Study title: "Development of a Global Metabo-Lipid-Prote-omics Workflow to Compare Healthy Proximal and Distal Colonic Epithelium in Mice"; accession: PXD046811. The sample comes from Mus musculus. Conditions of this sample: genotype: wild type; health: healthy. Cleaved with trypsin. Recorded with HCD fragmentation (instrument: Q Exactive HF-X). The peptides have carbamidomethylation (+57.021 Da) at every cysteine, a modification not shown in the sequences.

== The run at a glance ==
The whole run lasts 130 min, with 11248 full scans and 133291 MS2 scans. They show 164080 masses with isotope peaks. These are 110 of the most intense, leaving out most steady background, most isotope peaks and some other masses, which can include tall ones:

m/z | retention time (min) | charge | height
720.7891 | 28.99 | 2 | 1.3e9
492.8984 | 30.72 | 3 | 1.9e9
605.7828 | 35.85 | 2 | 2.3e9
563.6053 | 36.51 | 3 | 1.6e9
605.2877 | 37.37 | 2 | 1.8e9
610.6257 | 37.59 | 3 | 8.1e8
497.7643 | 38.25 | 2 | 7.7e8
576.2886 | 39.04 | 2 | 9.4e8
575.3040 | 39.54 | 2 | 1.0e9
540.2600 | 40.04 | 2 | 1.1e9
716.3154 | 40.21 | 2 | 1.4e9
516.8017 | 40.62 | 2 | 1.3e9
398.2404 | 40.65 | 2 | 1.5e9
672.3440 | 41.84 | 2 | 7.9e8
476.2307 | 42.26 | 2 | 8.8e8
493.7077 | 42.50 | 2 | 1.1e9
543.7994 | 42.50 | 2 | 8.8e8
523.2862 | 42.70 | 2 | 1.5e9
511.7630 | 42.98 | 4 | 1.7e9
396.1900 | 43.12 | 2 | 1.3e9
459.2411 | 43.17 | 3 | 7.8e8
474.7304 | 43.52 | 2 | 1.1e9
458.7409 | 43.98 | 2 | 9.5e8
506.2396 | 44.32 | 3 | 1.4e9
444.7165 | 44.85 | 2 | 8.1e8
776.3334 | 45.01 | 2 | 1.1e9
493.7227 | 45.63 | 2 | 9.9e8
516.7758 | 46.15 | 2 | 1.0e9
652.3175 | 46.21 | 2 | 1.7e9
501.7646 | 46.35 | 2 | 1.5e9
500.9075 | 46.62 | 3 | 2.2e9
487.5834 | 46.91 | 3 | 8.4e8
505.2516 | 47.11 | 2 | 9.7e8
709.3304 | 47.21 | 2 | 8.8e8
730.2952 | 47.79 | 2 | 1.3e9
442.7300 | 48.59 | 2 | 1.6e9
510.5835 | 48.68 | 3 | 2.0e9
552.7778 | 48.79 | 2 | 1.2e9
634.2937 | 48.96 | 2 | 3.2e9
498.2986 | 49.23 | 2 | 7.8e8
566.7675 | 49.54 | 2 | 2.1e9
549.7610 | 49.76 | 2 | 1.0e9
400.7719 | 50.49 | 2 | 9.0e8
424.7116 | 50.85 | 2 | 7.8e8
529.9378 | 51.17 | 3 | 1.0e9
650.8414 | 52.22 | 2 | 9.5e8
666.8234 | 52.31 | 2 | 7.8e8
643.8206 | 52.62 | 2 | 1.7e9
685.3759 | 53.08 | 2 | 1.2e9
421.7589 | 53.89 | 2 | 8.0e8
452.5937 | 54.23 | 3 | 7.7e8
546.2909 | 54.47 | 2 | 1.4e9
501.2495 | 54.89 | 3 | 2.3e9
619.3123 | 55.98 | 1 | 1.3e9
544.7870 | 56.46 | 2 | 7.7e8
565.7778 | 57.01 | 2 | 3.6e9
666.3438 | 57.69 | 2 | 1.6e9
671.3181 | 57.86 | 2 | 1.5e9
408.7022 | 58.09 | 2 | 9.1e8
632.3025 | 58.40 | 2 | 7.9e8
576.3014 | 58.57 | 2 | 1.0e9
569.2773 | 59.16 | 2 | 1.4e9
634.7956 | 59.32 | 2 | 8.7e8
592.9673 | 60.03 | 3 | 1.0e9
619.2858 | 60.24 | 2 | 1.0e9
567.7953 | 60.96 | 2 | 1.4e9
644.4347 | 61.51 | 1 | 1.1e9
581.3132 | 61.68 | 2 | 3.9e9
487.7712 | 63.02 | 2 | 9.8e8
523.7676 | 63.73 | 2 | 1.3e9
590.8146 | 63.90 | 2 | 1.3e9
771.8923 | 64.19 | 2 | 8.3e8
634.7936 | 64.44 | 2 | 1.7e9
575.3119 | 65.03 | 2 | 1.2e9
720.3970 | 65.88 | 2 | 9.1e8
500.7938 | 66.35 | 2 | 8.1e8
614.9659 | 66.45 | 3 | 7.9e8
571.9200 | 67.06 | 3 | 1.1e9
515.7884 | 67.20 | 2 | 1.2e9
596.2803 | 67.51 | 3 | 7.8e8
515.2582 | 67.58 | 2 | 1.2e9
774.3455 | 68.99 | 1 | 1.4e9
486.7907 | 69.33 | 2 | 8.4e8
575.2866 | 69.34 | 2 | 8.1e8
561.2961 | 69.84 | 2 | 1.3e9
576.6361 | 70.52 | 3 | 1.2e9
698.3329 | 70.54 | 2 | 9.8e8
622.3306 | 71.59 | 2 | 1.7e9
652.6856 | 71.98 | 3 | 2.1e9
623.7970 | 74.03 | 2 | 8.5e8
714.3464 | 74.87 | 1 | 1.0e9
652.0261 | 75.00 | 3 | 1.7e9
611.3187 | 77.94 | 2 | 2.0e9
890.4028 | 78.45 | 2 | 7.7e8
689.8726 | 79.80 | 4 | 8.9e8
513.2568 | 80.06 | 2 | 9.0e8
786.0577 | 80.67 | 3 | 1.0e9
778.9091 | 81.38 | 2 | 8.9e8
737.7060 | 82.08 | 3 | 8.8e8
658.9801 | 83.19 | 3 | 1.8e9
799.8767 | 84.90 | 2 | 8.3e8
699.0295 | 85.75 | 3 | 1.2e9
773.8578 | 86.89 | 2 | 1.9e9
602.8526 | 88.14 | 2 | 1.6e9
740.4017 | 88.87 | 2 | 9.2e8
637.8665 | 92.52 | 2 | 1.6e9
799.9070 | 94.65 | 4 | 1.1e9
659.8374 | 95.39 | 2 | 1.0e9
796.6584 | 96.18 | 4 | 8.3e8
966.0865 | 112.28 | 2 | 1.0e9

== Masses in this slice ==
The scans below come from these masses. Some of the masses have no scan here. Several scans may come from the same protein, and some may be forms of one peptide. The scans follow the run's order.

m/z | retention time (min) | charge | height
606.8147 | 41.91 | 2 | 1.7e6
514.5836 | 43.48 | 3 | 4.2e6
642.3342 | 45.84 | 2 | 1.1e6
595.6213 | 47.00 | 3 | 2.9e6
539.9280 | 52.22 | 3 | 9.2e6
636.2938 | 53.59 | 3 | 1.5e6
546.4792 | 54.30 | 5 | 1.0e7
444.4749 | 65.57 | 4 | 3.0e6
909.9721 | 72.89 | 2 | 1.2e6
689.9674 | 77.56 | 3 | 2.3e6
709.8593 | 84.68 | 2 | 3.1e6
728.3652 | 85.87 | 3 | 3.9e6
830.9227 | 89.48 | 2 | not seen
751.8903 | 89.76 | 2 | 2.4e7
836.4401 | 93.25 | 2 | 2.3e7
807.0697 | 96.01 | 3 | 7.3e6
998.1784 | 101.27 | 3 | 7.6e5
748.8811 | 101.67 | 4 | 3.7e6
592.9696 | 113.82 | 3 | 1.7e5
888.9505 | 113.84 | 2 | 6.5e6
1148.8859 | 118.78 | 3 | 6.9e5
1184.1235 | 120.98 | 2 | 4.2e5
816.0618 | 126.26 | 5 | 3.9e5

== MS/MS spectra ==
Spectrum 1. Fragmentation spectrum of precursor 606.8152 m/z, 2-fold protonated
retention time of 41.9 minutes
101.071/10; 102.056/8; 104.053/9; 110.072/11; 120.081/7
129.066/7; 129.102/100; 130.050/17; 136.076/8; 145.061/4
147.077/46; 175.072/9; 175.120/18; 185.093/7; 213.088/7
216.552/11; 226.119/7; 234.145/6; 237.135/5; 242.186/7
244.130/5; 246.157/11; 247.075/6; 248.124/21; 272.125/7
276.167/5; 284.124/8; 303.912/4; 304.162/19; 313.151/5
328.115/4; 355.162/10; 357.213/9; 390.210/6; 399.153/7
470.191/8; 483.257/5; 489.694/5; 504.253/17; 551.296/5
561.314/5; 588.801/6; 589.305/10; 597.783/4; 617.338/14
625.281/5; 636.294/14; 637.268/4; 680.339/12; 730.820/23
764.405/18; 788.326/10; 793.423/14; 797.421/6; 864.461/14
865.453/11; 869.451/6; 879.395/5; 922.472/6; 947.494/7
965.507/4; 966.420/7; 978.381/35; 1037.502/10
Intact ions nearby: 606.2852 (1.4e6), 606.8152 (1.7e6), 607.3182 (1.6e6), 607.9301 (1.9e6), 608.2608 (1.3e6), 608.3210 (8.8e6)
Fragment ions:
147.077	y1
248.124	y2
551.296	b6
680.339	b7
793.423	b8
864.461	b9
965.507	b10
483.257	b10^2
129.066	y1-H2O
130.050	y1-NH3
947.494	b10-H2O
101.071	Q immonium
102.056	E immonium
110.072	H immonium
Best candidate: AALAHSEIATTQ
Confidence: high, 99%

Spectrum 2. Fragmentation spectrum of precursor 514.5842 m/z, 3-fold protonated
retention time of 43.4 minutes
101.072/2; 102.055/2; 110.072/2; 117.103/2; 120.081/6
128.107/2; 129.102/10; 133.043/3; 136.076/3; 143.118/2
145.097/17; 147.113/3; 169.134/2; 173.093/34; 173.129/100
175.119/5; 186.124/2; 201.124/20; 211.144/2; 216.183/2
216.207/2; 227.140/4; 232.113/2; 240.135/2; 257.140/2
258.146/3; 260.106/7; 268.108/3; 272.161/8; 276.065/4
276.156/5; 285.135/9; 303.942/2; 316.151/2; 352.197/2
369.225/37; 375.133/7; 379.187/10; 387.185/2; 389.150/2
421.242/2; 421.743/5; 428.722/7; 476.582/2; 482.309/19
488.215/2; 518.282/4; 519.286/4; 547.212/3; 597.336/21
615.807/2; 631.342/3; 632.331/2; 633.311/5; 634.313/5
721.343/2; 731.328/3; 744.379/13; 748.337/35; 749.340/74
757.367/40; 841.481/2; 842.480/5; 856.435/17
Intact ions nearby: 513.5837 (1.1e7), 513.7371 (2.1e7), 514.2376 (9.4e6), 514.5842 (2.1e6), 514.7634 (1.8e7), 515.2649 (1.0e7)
Fragment ions:
147.113	y1
721.343	y7
129.102	y1-H2O
102.055	E immonium
136.076	Y immonium
Best candidate: TGEEKYIEESAASK
Confidence: low, 60%
Probably co-isolated: TAVCDIPPR (2+, m/z 514.76): b2 173.093, y1 175.119, b3 272.161, y3 369.225, y4 482.309, y5 597.336, y6 757.367, y7 856.435

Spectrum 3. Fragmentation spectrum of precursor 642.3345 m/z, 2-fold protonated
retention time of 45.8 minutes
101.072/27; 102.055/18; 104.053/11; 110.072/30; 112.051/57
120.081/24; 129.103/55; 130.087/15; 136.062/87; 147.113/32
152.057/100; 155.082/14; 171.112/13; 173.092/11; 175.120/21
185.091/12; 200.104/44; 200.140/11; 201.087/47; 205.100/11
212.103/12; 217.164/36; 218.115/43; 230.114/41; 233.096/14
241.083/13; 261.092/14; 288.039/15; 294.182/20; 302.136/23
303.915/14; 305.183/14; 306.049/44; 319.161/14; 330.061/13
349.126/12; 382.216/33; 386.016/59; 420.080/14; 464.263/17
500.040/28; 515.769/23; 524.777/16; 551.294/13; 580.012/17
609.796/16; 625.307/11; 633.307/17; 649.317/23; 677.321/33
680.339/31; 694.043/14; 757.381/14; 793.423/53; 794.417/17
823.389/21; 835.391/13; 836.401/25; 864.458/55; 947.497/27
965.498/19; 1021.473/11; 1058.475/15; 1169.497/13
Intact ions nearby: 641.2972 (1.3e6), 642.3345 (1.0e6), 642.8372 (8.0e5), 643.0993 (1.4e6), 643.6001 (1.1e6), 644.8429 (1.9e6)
Relative to scan 1, this peptide measures about 71.04 Da heavier. Shared peaks include that scan's b6, b7, b8, b9 and b10. Moved by the same mass: scan 1's y1 to 218.115 (y2 here), y2 to 319.161 (y3 here).
Fragment ions:
218.115	y2
319.161	y3
464.263	b5
551.294	b6
680.339	b7
793.423	b8
864.458	b9
965.498	b10
200.104	y2-H2O
201.087	y2-NH3
302.136	y3-NH3
947.497	b10-H2O
524.777	b11-H2O^2
101.072	Q immonium
102.055	E immonium
110.072	H immonium
Best candidate: AALAHSEIATTQA
Confidence: high, 99%

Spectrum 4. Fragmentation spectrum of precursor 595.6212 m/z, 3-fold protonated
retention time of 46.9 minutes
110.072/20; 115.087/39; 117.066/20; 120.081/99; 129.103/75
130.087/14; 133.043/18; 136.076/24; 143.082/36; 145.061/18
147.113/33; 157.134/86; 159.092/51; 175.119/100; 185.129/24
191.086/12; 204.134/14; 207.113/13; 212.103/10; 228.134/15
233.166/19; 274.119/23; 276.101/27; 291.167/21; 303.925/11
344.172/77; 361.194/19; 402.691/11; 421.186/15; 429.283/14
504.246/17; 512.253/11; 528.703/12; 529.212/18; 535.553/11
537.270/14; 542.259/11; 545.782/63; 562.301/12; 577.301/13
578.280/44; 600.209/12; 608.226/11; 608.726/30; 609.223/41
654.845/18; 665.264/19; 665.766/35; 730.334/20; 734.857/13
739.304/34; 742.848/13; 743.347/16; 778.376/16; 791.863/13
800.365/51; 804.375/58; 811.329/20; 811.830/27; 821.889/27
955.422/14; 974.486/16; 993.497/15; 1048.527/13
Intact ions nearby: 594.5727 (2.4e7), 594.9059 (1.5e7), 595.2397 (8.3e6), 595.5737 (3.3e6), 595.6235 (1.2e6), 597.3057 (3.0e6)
Fragment ions:
147.113	y1
429.283	y4
1048.527	y9
654.845	y11^2
734.857	y12^2
778.376	y13^2
821.889	y14^2
143.082	b2
129.103	y1-H2O
130.087	y1-NH3
212.103	b3-H2O
115.087	a2
120.081	F immonium
133.043	C(cam) immonium
Best candidate: AASSCFLMACEKPGKK
Confidence: fairly high, 90%

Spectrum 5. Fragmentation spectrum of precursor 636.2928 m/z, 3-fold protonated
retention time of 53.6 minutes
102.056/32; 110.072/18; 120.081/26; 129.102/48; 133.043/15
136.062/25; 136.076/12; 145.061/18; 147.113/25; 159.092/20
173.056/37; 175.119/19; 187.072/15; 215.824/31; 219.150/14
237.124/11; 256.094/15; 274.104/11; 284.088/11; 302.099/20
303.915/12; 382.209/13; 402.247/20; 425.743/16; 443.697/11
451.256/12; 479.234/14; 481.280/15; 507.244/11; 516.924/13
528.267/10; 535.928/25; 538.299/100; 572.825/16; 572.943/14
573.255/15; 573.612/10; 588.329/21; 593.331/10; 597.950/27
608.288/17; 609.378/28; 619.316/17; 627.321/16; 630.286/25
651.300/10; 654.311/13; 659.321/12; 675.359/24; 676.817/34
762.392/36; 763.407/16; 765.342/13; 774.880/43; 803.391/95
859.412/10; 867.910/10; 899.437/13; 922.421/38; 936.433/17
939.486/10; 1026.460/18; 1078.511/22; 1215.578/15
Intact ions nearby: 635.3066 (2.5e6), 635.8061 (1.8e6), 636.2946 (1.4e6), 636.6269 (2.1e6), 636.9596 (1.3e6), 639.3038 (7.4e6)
Fragment ions:
175.119	y1
402.247	y3
588.329	y4
675.359	y5
762.392	y6
922.421	y7
1078.511	y9
1215.578	y10
608.288	y10^2
676.817	y11^2
774.880	y13^2
803.391	y14^2
535.928	y14^3
867.910	y15^2
597.950	y16^3
173.056	b2
302.099	b3
443.697	b9^2
284.088	b3-H2O
145.061	a2
274.104	a3
630.286	precursor-H2O^3
187.072	int. GE
528.267	int. PVHHG
102.056	E immonium
110.072	H immonium
133.043	C(cam) immonium
159.092	W immonium
Best candidate: DGEGPVHHGVCSSWLNR
Confidence: high, 99%

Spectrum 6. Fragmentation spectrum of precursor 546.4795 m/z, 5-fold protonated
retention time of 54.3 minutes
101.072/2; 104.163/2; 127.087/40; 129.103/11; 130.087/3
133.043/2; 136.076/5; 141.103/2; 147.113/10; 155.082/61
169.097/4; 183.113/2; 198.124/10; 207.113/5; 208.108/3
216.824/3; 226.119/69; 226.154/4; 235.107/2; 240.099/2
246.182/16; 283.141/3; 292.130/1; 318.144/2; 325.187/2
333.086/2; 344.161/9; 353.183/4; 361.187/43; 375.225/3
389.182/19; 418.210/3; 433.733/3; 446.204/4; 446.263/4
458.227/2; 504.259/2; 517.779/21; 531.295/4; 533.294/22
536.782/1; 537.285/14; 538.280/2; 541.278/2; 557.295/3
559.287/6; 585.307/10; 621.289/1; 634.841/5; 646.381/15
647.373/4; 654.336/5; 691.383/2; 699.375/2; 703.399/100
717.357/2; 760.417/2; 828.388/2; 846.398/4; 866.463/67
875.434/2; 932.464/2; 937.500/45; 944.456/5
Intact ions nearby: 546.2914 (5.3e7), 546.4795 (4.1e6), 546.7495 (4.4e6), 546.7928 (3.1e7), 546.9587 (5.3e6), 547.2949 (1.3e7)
Fragment ions:
147.113	y1
654.336	y5
504.259	y9^2
557.295	b5
129.103	y1-H2O
130.087	y1-NH3
418.210	y7-H2O^2
932.464	y8-H2O
538.280	b10-H2O^2
101.072	a1
133.043	C(cam) immonium
Best candidate: QVEVTVHKGDQCQLVGPAQPSHWK
Confidence: low, 60%
Probably co-isolated: GPAYGLSAEVK (2+, m/z 546.29): b2 155.082, b3 226.119, y2 246.182, y3 375.225, b4 389.182, b5 446.204, y4 446.263, y5 533.294, b6 559.287, y6 646.381, y7 703.399, b8 717.357, b9 846.398, y8 866.463, y9 937.500

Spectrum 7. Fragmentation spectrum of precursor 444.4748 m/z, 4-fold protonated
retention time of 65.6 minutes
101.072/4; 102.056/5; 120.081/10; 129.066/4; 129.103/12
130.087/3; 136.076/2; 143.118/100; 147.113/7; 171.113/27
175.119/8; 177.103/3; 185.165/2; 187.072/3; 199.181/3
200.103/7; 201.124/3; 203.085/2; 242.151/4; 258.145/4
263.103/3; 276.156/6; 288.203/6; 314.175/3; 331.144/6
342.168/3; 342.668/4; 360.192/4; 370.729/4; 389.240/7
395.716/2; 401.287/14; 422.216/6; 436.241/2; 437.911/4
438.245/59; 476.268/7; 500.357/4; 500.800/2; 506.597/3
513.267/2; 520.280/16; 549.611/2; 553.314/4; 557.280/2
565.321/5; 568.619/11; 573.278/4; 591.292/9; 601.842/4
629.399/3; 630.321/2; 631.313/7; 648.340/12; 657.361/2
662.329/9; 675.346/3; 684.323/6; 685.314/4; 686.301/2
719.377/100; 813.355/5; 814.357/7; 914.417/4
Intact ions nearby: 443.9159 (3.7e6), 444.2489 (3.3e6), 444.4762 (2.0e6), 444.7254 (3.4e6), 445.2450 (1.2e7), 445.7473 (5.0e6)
Fragment ions:
175.119	y1
288.203	y2
476.268	y4
591.292	y5
662.329	y6
395.716	y7^2
506.597	y13^3
549.611	y14^3
568.619	y15^3
129.066	b2
557.280	b10^2
573.278	y5-H2O
101.072	a2
102.056	E immonium
Best candidate: AGEVERDLDKADGMIR
Confidence: fairly high, 90%

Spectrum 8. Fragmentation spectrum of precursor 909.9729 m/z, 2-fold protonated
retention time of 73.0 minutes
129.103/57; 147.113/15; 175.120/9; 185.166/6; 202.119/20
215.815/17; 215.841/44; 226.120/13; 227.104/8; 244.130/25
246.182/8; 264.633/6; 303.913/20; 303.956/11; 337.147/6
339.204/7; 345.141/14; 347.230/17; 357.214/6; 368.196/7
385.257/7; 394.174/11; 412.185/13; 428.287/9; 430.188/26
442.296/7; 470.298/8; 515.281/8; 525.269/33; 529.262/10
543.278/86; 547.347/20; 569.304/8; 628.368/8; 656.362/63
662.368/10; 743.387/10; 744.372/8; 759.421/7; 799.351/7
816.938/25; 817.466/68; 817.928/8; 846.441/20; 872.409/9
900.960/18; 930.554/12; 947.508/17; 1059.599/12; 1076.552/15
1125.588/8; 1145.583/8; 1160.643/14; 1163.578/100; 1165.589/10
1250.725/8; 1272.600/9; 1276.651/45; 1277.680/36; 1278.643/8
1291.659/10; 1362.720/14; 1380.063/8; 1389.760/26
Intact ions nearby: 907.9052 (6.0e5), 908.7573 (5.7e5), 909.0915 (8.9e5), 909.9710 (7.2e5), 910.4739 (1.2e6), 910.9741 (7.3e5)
Fragment ions:
147.113	y1
246.182	y2
347.230	y3
547.347	y5
662.368	y6
947.508	y9
1076.552	y10
1163.578	y11
1276.651	y12
1389.760	y13
759.421	y14^2
816.938	y15^2
430.188	b4
543.278	b5
656.362	b6
743.387	b7
1272.600	b12
129.103	y1-H2O
442.296	y4-H2O
1145.583	y11-H2O
412.185	b4-H2O
525.269	b5-H2O
515.281	a5
628.368	a6
900.960	precursor-H2O^2
244.130	int. DK
357.214	int. DKL
470.298	int. DKLI
Best candidate: ADDKLISEEGVDSLTVK
Confidence: high, 99%

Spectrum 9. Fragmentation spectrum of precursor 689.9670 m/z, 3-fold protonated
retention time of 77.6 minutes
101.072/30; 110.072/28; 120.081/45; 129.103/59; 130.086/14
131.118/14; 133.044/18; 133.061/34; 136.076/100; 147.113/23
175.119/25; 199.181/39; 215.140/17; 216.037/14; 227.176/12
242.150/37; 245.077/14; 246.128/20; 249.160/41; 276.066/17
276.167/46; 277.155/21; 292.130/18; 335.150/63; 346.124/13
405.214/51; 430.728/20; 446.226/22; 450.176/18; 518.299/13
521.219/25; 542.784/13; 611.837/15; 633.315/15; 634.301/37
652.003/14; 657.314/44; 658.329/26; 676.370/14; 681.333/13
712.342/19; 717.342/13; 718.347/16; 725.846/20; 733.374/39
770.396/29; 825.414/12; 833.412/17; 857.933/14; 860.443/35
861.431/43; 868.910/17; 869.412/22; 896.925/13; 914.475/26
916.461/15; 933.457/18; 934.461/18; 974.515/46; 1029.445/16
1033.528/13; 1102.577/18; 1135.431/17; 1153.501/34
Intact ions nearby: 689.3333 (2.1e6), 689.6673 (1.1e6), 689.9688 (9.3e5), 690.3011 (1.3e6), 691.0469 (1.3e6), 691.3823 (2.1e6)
Fragment ions:
147.113	y1
657.314	y5
770.396	y6
933.457	y7
896.925	y15^2
276.066	b2
1135.431	b10
129.103	y1-H2O
130.086	y1-NH3
110.072	H immonium
120.081	F immonium
133.044	C(cam) immonium
136.076	Y immonium
934.461	y7 iso1
Best candidate: DCTTAHGMFNYICNHVK
Confidence: fairly high, 90%
Probably co-isolated: IYQLQVLANCR (2+, m/z 689.37): y1 175.119, b2 277.155, y2 335.150, b3 405.214, b4 518.299, y5 633.315, y7 860.443

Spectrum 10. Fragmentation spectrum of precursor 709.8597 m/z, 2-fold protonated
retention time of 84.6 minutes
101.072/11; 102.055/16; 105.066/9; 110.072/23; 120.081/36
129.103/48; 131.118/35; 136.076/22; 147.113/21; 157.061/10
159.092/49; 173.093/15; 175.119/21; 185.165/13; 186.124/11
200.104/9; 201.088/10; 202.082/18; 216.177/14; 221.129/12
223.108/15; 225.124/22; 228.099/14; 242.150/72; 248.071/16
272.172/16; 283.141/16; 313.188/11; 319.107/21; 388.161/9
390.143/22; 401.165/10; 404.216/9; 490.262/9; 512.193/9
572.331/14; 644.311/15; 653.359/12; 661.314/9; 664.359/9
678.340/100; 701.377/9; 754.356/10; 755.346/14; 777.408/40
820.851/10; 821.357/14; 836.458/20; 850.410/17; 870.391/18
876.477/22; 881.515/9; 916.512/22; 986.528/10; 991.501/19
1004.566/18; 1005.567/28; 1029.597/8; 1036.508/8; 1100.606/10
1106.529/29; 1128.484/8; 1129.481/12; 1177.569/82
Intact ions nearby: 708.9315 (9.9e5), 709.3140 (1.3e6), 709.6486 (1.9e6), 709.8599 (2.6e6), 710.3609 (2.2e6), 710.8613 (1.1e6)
Fragment ions:
175.119	y1
678.340	y5
777.408	y6
876.477	y7
991.501	y8
1106.529	y9
1177.569	y10
242.150	b2
313.188	b3
661.314	y5-NH3
644.311	y11-H2O^2
225.124	b2-NH3
401.165	int. ADDV
101.072	Q immonium
120.081	F immonium
Best candidate: IQADDVVPCFVR
Confidence: high, 99%

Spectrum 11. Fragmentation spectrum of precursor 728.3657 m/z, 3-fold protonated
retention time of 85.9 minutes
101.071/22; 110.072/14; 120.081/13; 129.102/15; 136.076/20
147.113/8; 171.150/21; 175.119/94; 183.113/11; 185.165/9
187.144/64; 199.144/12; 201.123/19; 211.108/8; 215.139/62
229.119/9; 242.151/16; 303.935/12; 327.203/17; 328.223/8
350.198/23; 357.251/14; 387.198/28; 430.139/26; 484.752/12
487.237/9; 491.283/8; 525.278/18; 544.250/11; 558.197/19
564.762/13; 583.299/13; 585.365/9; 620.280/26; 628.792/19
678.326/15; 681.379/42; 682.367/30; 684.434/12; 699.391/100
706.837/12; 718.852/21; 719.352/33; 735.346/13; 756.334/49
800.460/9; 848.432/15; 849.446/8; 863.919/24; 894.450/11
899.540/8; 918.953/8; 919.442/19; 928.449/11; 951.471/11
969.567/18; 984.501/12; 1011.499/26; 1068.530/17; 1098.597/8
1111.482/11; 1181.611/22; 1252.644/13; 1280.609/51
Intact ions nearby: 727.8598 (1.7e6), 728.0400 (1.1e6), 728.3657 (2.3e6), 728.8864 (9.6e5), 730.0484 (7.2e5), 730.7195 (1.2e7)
Fragment ions:
147.113	y1
491.283	y4
735.346	y6
848.432	y7
1011.499	y8
1181.611	y10
1252.644	y11
863.919	y16^2
928.449	y17^2
215.139	b2
328.223	b3
129.102	y1-H2O
919.442	y17-H2O^2
187.144	a2
242.151	int. LAG
136.076	Y immonium
Best candidate: TLLQ[Deamidated]GSGCLAGIYLEDSKEK
Confidence: fairly high, 85%
Close rivals: TLLQGSGCLAGIYLEDSKEK with an M+1 precursor (very low, 15%)
The 1 Da shift has two readings: isotope or deamidation.

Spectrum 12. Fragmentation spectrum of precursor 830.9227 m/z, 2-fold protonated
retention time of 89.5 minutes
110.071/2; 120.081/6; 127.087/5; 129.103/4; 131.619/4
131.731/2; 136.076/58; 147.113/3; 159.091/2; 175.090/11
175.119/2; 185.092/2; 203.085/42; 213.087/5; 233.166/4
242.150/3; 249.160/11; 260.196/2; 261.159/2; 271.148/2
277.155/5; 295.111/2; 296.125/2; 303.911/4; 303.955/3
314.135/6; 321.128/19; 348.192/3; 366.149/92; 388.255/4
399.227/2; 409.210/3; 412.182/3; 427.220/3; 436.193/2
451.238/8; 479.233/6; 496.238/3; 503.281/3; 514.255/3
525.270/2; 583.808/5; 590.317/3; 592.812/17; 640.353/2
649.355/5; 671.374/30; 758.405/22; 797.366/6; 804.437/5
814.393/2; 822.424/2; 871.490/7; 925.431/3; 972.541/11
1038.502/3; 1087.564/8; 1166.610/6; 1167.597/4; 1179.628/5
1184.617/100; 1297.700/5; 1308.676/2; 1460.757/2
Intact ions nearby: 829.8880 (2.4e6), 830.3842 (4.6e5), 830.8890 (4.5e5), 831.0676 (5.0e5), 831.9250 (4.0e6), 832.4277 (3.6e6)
Fragment ions: none
Best candidate: none found

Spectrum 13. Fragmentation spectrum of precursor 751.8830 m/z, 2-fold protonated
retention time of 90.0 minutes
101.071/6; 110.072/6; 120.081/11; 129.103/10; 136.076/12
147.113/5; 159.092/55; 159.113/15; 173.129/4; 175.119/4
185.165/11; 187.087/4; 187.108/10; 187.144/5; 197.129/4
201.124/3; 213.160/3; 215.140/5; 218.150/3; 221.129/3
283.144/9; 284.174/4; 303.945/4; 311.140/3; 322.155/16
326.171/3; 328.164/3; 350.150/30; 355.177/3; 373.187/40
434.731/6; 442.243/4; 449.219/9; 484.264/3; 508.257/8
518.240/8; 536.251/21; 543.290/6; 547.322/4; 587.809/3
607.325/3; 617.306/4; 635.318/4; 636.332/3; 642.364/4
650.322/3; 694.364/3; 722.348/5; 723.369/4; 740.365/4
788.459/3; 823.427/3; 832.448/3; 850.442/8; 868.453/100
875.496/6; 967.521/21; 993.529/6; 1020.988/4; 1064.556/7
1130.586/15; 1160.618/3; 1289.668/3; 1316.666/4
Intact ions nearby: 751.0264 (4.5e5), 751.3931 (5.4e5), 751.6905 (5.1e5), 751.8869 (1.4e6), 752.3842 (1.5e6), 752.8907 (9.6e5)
Fragment ions:
147.113	y1
218.150	y2
823.427	y7
993.529	y9
1064.556	y10
311.140	b2
129.103	y1-H2O
201.124	y2-NH3
547.322	y5-H2O
587.809	y11-H2O^2
283.144	a2
101.071	Q immonium
120.081	F immonium
136.076	Y immonium
Best candidate: FYQAGLEELSFAK
Confidence: fairly high, 90%

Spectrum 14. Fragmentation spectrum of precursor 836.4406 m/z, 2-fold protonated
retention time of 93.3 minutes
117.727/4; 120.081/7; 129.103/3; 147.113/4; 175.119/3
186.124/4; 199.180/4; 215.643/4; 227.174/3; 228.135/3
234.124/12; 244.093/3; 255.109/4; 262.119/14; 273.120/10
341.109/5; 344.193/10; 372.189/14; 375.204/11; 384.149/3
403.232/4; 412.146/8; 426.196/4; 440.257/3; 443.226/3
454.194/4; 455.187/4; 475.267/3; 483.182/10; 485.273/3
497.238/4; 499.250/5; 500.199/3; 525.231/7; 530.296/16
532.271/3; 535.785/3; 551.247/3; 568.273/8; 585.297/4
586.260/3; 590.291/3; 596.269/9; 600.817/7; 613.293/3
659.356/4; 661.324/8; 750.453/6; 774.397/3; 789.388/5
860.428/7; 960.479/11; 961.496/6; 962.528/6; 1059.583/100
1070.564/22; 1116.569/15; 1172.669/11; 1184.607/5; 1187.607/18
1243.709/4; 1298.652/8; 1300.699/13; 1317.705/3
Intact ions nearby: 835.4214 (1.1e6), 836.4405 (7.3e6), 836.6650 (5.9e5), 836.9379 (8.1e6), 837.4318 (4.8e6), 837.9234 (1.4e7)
Fragment ions:
147.113	y1
403.232	y4
532.271	y5
661.324	y6
774.397	y7
960.479	y8
1116.569	y10
1187.607	y11
1300.699	y12
273.120	b3
372.189	b4
485.273	b5
129.103	y1-H2O
585.297	y11-H2O^2
255.109	b3-H2O
344.193	a4
228.135	int. AGV
Best candidate: GTNVIAGVWLEEAGQK
Confidence: high, 99%

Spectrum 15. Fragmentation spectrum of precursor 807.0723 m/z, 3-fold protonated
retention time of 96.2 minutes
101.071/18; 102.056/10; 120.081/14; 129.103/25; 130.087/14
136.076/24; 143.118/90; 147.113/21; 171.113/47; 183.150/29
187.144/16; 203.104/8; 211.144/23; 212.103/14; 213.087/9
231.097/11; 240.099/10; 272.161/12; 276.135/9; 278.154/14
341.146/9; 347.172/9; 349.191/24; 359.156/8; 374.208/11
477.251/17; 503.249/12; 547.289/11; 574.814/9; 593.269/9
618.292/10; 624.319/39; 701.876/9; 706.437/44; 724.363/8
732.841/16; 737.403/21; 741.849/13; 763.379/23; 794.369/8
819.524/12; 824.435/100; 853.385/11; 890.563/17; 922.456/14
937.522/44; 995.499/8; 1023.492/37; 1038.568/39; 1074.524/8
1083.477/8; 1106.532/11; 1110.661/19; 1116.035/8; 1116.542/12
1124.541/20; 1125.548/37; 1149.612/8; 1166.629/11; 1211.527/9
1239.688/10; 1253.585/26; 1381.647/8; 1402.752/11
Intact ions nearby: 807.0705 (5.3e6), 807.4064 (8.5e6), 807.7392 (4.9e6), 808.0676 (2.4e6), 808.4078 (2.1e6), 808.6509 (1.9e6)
Fragment ions:
147.113	y1
278.154	y2
349.191	y3
477.251	y4
624.319	y5
737.403	y6
824.435	y7
937.522	y8
1038.568	y9
1166.629	y10
1074.524	y18^2
171.113	b2
272.161	b3
763.379	b7
1023.492	b9
1124.541	b10
1253.585	b11
1381.647	b12
741.849	b13^2
129.103	y1-H2O
130.087	y1-NH3
574.814	y10-H2O^2
1116.542	y19-NH3^2
503.249	b9-H2O^2
1106.532	b10-H2O
618.292	b11-H2O^2
732.841	b13-H2O^2
143.118	a2
995.499	a9
203.104	int. TE-CO
213.087	int. DP
231.097	int. TE
276.135	int. FQ
341.146	int. TEQ-H2O
347.172	int. FQA
359.156	int. TEQ
101.071	Q immonium
102.056	E immonium
120.081	F immonium
136.076	Y immonium
Best candidate: AVTGYRDPYTEQTISLFQAMK
Confidence: high, 99%

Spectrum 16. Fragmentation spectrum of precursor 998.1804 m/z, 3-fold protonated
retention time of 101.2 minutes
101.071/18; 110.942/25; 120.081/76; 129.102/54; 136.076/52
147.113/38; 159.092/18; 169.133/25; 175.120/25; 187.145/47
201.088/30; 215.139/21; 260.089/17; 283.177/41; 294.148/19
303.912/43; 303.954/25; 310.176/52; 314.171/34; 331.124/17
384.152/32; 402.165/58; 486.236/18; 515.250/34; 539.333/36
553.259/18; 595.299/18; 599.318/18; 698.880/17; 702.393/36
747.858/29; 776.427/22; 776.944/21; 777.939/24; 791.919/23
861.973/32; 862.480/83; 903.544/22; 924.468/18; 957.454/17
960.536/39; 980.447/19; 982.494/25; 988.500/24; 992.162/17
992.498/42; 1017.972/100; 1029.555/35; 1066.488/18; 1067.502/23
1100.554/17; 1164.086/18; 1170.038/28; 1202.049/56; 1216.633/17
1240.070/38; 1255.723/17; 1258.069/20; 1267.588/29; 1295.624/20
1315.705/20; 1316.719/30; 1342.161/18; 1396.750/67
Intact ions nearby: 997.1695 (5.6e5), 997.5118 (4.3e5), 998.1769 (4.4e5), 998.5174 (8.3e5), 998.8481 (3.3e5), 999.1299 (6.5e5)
Fragment ions:
147.113	y1
310.176	y2
553.259	y4
1295.624	y10
747.858	y12^2
982.494	y16^2
215.139	b2
1029.555	b9
1255.723	b11
1164.086	b20^2
1342.161	b23^2
129.102	y1-H2O
776.427	b14-H2O^2
187.145	a2
992.162	precursor-H2O^3
992.498	precursor-NH3^3
515.250	int. EKEQ
101.071	Q immonium
136.076	Y immonium
Best candidate: TITVTRLEDLLQDAQDEKEQLNEYK
Confidence: fairly high, 90%

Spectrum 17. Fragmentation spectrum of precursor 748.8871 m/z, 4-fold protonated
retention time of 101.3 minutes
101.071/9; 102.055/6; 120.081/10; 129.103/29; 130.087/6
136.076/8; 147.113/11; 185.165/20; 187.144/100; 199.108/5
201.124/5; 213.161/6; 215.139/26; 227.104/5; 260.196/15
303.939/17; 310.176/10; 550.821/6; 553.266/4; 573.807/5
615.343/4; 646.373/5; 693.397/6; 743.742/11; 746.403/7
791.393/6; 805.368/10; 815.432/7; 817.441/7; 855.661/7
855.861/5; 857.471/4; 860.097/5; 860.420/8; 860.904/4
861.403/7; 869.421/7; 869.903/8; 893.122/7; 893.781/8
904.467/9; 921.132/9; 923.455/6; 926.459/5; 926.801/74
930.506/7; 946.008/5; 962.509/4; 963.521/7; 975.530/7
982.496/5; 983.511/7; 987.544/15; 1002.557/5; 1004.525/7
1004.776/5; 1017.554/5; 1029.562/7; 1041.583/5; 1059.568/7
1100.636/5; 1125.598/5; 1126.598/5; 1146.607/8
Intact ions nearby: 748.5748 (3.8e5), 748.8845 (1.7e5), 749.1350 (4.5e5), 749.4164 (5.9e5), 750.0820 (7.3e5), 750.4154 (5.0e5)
Same neutral mass as scan 16, in a different charge state and at about the same time. Recurring here: scan 16's b2, b9, y1, y2, y4 and y16^2.
Fragment ions:
147.113	y1
310.176	y2
553.266	y4
923.455	y7
805.368	y13^2
982.496	y16^2
860.097	y21^3
893.122	y22^3
926.801	y23^3
215.139	b2
1029.562	b9
129.103	y1-H2O
130.087	y1-NH3
1125.598	b10-NH3
187.144	a2
201.124	int. TV
101.071	Q immonium
102.055	E immonium
136.076	Y immonium
1126.598	b10-NH3 iso1
Best candidate: TITVTRLEDLLQDAQDEKEQLNEYK
Confidence: fairly high, 90%
Probably co-isolated: KNICQFLIEIGLAKDDQLK (3+, m/z 749.41): y2 260.196, y6 746.403, b6 791.393, y7 817.441, y9 987.544, b8 1017.554, y10 1100.636, b9 1146.607

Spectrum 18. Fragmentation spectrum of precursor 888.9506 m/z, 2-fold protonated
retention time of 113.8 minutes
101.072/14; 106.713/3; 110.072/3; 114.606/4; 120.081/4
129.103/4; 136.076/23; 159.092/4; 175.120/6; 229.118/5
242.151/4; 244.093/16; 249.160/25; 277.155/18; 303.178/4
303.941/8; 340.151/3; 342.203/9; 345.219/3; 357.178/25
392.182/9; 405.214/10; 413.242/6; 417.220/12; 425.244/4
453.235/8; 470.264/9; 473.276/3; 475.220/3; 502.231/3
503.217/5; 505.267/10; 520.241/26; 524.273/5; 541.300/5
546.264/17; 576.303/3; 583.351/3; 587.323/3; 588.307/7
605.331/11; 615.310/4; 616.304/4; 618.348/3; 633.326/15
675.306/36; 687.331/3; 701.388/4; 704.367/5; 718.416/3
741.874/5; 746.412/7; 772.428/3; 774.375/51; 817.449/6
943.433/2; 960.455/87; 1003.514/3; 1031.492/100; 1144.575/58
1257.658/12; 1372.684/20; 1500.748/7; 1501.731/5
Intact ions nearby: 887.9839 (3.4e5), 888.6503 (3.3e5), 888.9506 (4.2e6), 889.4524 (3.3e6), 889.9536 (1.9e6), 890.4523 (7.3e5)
Fragment ions:
175.120	y1
303.178	y2
417.220	y3
546.264	y4
675.306	y5
774.375	y6
960.455	y7
1031.492	y8
1144.575	y9
1257.658	y10
1372.684	y11
1500.748	y12
277.155	b2
405.214	b3
520.241	b4
633.326	b5
746.412	b6
817.449	b7
943.433	y7-NH3
741.874	y12-H2O^2
502.231	b4-H2O
503.217	b4-NH3
615.310	b5-H2O
616.304	b5-NH3
249.160	a2
605.331	a5
718.416	a6
229.118	int. DL
242.151	int. LQ
244.093	int. QD
342.203	int. DLL
357.178	int. LQD
413.242	int. DLLA
470.264	int. LQDL
101.072	Q immonium
136.076	Y immonium
159.092	W immonium
Best candidate: YLQDLLAWVEENQR
Confidence: high, 99%

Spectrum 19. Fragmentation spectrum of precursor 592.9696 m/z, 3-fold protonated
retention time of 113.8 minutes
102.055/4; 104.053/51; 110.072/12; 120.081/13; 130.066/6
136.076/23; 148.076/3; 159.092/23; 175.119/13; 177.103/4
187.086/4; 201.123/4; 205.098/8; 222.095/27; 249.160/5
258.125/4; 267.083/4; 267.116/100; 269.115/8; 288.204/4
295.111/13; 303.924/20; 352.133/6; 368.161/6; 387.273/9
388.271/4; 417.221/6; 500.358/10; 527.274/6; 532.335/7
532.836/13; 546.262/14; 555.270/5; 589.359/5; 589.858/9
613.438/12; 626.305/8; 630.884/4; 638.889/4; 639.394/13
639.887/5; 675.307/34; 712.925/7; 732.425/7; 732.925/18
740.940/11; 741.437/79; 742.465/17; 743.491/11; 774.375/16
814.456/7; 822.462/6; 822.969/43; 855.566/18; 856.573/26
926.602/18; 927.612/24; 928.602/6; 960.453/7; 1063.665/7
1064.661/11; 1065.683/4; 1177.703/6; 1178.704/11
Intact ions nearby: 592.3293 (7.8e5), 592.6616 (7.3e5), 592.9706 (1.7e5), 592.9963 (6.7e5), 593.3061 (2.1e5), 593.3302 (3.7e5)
Same neutral mass as scan 18, in a different charge state and at about the same time. Shared peaks include scan 18's y1, y3, y4, y5, y6 and y7.
Fragment ions:
175.119	y1
417.221	y3
546.262	y4
675.307	y5
774.375	y6
960.453	y7
249.160	a2
102.055	E immonium
136.076	Y immonium
159.092	W immonium
Best candidate: YLQDLLAWVEENQR
Confidence: fairly high, 90%
Probably co-isolated: MYGFVNHALELLVIR (3+, m/z 592.33): y2 288.204, b2 295.111, b3 352.133, y3 387.273, y4 500.358, y5 613.438, y7 855.566, y8 926.602, y9 1063.665, y10 1177.703

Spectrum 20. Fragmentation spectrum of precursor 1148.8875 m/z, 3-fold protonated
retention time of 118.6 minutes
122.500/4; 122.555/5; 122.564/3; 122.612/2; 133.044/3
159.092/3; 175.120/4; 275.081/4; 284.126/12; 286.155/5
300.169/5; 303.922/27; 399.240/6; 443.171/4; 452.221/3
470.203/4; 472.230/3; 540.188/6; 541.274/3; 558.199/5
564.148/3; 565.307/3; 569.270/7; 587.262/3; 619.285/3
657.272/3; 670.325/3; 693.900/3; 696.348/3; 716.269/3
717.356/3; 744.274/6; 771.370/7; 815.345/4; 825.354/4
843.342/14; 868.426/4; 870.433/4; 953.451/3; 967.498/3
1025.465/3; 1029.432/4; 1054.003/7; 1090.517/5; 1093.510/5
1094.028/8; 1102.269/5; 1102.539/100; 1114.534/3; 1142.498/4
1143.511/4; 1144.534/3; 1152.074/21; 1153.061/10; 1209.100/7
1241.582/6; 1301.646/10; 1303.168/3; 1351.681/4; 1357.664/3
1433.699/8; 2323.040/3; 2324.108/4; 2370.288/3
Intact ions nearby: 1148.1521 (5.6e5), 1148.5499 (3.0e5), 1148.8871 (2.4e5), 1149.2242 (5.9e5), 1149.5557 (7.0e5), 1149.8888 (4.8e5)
Fragment ions:
175.120	y1
452.221	y3
565.307	y4
696.348	y5
953.451	y7
1090.517	y8
619.285	y9^2
1433.699	y11
717.356	y11^2
1054.003	y18^2
1102.539	y19^2
1152.074	y20^2
1301.646	y22^2
275.081	b3
443.171	b5
558.199	b6
744.274	b7
843.342	b8
1029.432	b9
1142.498	b10
1241.582	b11
1093.510	y19-H2O^2
1094.028	y19-NH3^2
540.188	b6-H2O
815.345	a8
284.126	int. PAD
286.155	int. WV
300.169	int. WI
399.240	int. VWI
470.203	int. PADW
569.270	int. PADWV
587.262	int. DWVW
133.044	C(cam) immonium
159.092	W immonium
Best candidate: GGCPADWVWIVPPMSGSITPVFHQEMLNYR
Confidence: high, 99%

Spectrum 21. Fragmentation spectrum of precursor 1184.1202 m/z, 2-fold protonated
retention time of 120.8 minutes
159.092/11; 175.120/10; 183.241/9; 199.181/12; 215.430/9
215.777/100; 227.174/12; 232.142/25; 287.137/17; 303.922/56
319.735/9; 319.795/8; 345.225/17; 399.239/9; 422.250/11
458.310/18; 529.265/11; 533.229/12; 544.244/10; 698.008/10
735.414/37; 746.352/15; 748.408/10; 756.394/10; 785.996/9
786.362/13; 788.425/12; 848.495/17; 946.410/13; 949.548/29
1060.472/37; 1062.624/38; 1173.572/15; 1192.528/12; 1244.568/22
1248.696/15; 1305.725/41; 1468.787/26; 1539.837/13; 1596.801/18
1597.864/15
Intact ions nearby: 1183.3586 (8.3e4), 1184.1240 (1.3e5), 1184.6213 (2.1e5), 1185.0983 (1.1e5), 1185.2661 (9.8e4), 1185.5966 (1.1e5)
Fragment ions:
175.120	y1
232.142	y2
345.225	y3
458.310	y4
735.414	y6
848.495	y7
949.548	y8
1062.624	y9
1248.696	y10
1305.725	y11
1468.787	y12
1539.837	y13
227.174	b2
199.181	a2
287.137	int. TGQ
159.092	W immonium
Best candidate: IITGQEEGAYGWITINYLLGR
Confidence: high, 99%

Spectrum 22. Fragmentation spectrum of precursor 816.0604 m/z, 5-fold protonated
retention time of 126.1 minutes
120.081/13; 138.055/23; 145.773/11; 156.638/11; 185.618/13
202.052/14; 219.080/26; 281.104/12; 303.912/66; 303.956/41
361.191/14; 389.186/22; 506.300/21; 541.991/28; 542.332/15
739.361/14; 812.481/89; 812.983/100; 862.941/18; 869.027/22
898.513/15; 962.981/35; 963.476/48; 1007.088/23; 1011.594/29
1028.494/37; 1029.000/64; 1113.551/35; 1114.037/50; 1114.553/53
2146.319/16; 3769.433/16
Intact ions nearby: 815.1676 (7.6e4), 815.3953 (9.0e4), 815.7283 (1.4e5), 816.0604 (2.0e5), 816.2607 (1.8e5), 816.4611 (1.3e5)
Fragment ions:
812.481	y14^2
541.991	y14^3
869.027	y15^2
361.191	b3
898.513	b8
1011.594	b9
506.300	b9^2
120.081	F immonium
812.983	y14^2 iso1
Best candidate: GRFDVLPLLLQANGNDPELFQIPPELVLEVPIRHPK with an M+2 precursor
Confidence: very low, 30%
Close rivals: GRFDVLPLLLQAN[Deamidated]GNDPELFQIPPELVLEVPIRHPK with an M+1 precursor (very low, 25%)
The 1 Da shift has two readings: isotope or deamidation.

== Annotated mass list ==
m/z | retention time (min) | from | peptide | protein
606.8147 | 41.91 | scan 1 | AALAHSEIATTQ | Plec
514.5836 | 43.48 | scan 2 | TGEEKYIEESAASK (uncertain) | Letm1, if the peptide is right
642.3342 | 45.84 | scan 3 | AALAHSEIATTQA | Plec
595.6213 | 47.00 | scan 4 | AASSCFLMACEKPGKK | Coa7
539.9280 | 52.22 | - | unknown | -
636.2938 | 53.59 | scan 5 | DGEGPVHHGVCSSWLNR | Nos1
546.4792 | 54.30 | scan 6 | QVEVTVHKGDQCQLVGPAQPSHWK (uncertain) | Plec, if the peptide is right
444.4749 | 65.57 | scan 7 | AGEVERDLDKADGMIR | Plec
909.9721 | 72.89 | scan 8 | ADDKLISEEGVDSLTVK | Letm1
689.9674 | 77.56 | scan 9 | DCTTAHGMFNYICNHVK | Nos1
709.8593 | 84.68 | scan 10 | IQADDVVPCFVR | Nos1
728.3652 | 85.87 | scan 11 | TLLQ[Deamidated]GSGCLAGIYLEDSKEK | Plec
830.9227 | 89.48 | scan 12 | unknown | -
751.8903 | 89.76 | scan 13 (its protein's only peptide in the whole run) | FYQAGLEELSFAK | Serpinb8 (rests on one peptide)
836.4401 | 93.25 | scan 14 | GTNVIAGVWLEEAGQK | Plec
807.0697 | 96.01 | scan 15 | AVTGYRDPYTEQTISLFQAMK | Plec
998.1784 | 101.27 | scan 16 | TITVTRLEDLLQDAQDEKEQLNEYK | Plec
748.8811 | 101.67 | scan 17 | TITVTRLEDLLQDAQDEKEQLNEYK | Plec
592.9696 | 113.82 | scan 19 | YLQDLLAWVEENQR | Plec
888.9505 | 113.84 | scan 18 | YLQDLLAWVEENQR | Plec
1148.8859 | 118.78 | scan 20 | GGCPADWVWIVPPMSGSITPVFHQEMLNYR | Nos1
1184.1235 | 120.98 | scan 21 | IITGQEEGAYGWITINYLLGR | Entpd1
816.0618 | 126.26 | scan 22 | GRFDVLPLLLQANGNDPELFQIPPELVLEVPIRHPK with an M+2 precursor (only a guess) | Nos1, if the peptide is right

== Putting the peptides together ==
- Scans 1, 3, 7, 11, 14, 15, 16, 17, 18 and 19: 8 peptides of Plectin (Plec, Q9QXS1). These scans cover residues 583-598, 669-682, 899-923, 2752-2764, 3166-3181, 3493-3512 and 3911-3931 of its 4691 residues. Scan 6 may belong here too.
- Scans 5, 9, 10 and 20: 4 peptides of Nitric oxide synthase 1 (Nos1, Q9Z0J4). These scans cover residues 431-447, 670-699 and 1201-1229 of its 1429 residues. Scan 22 may belong here too.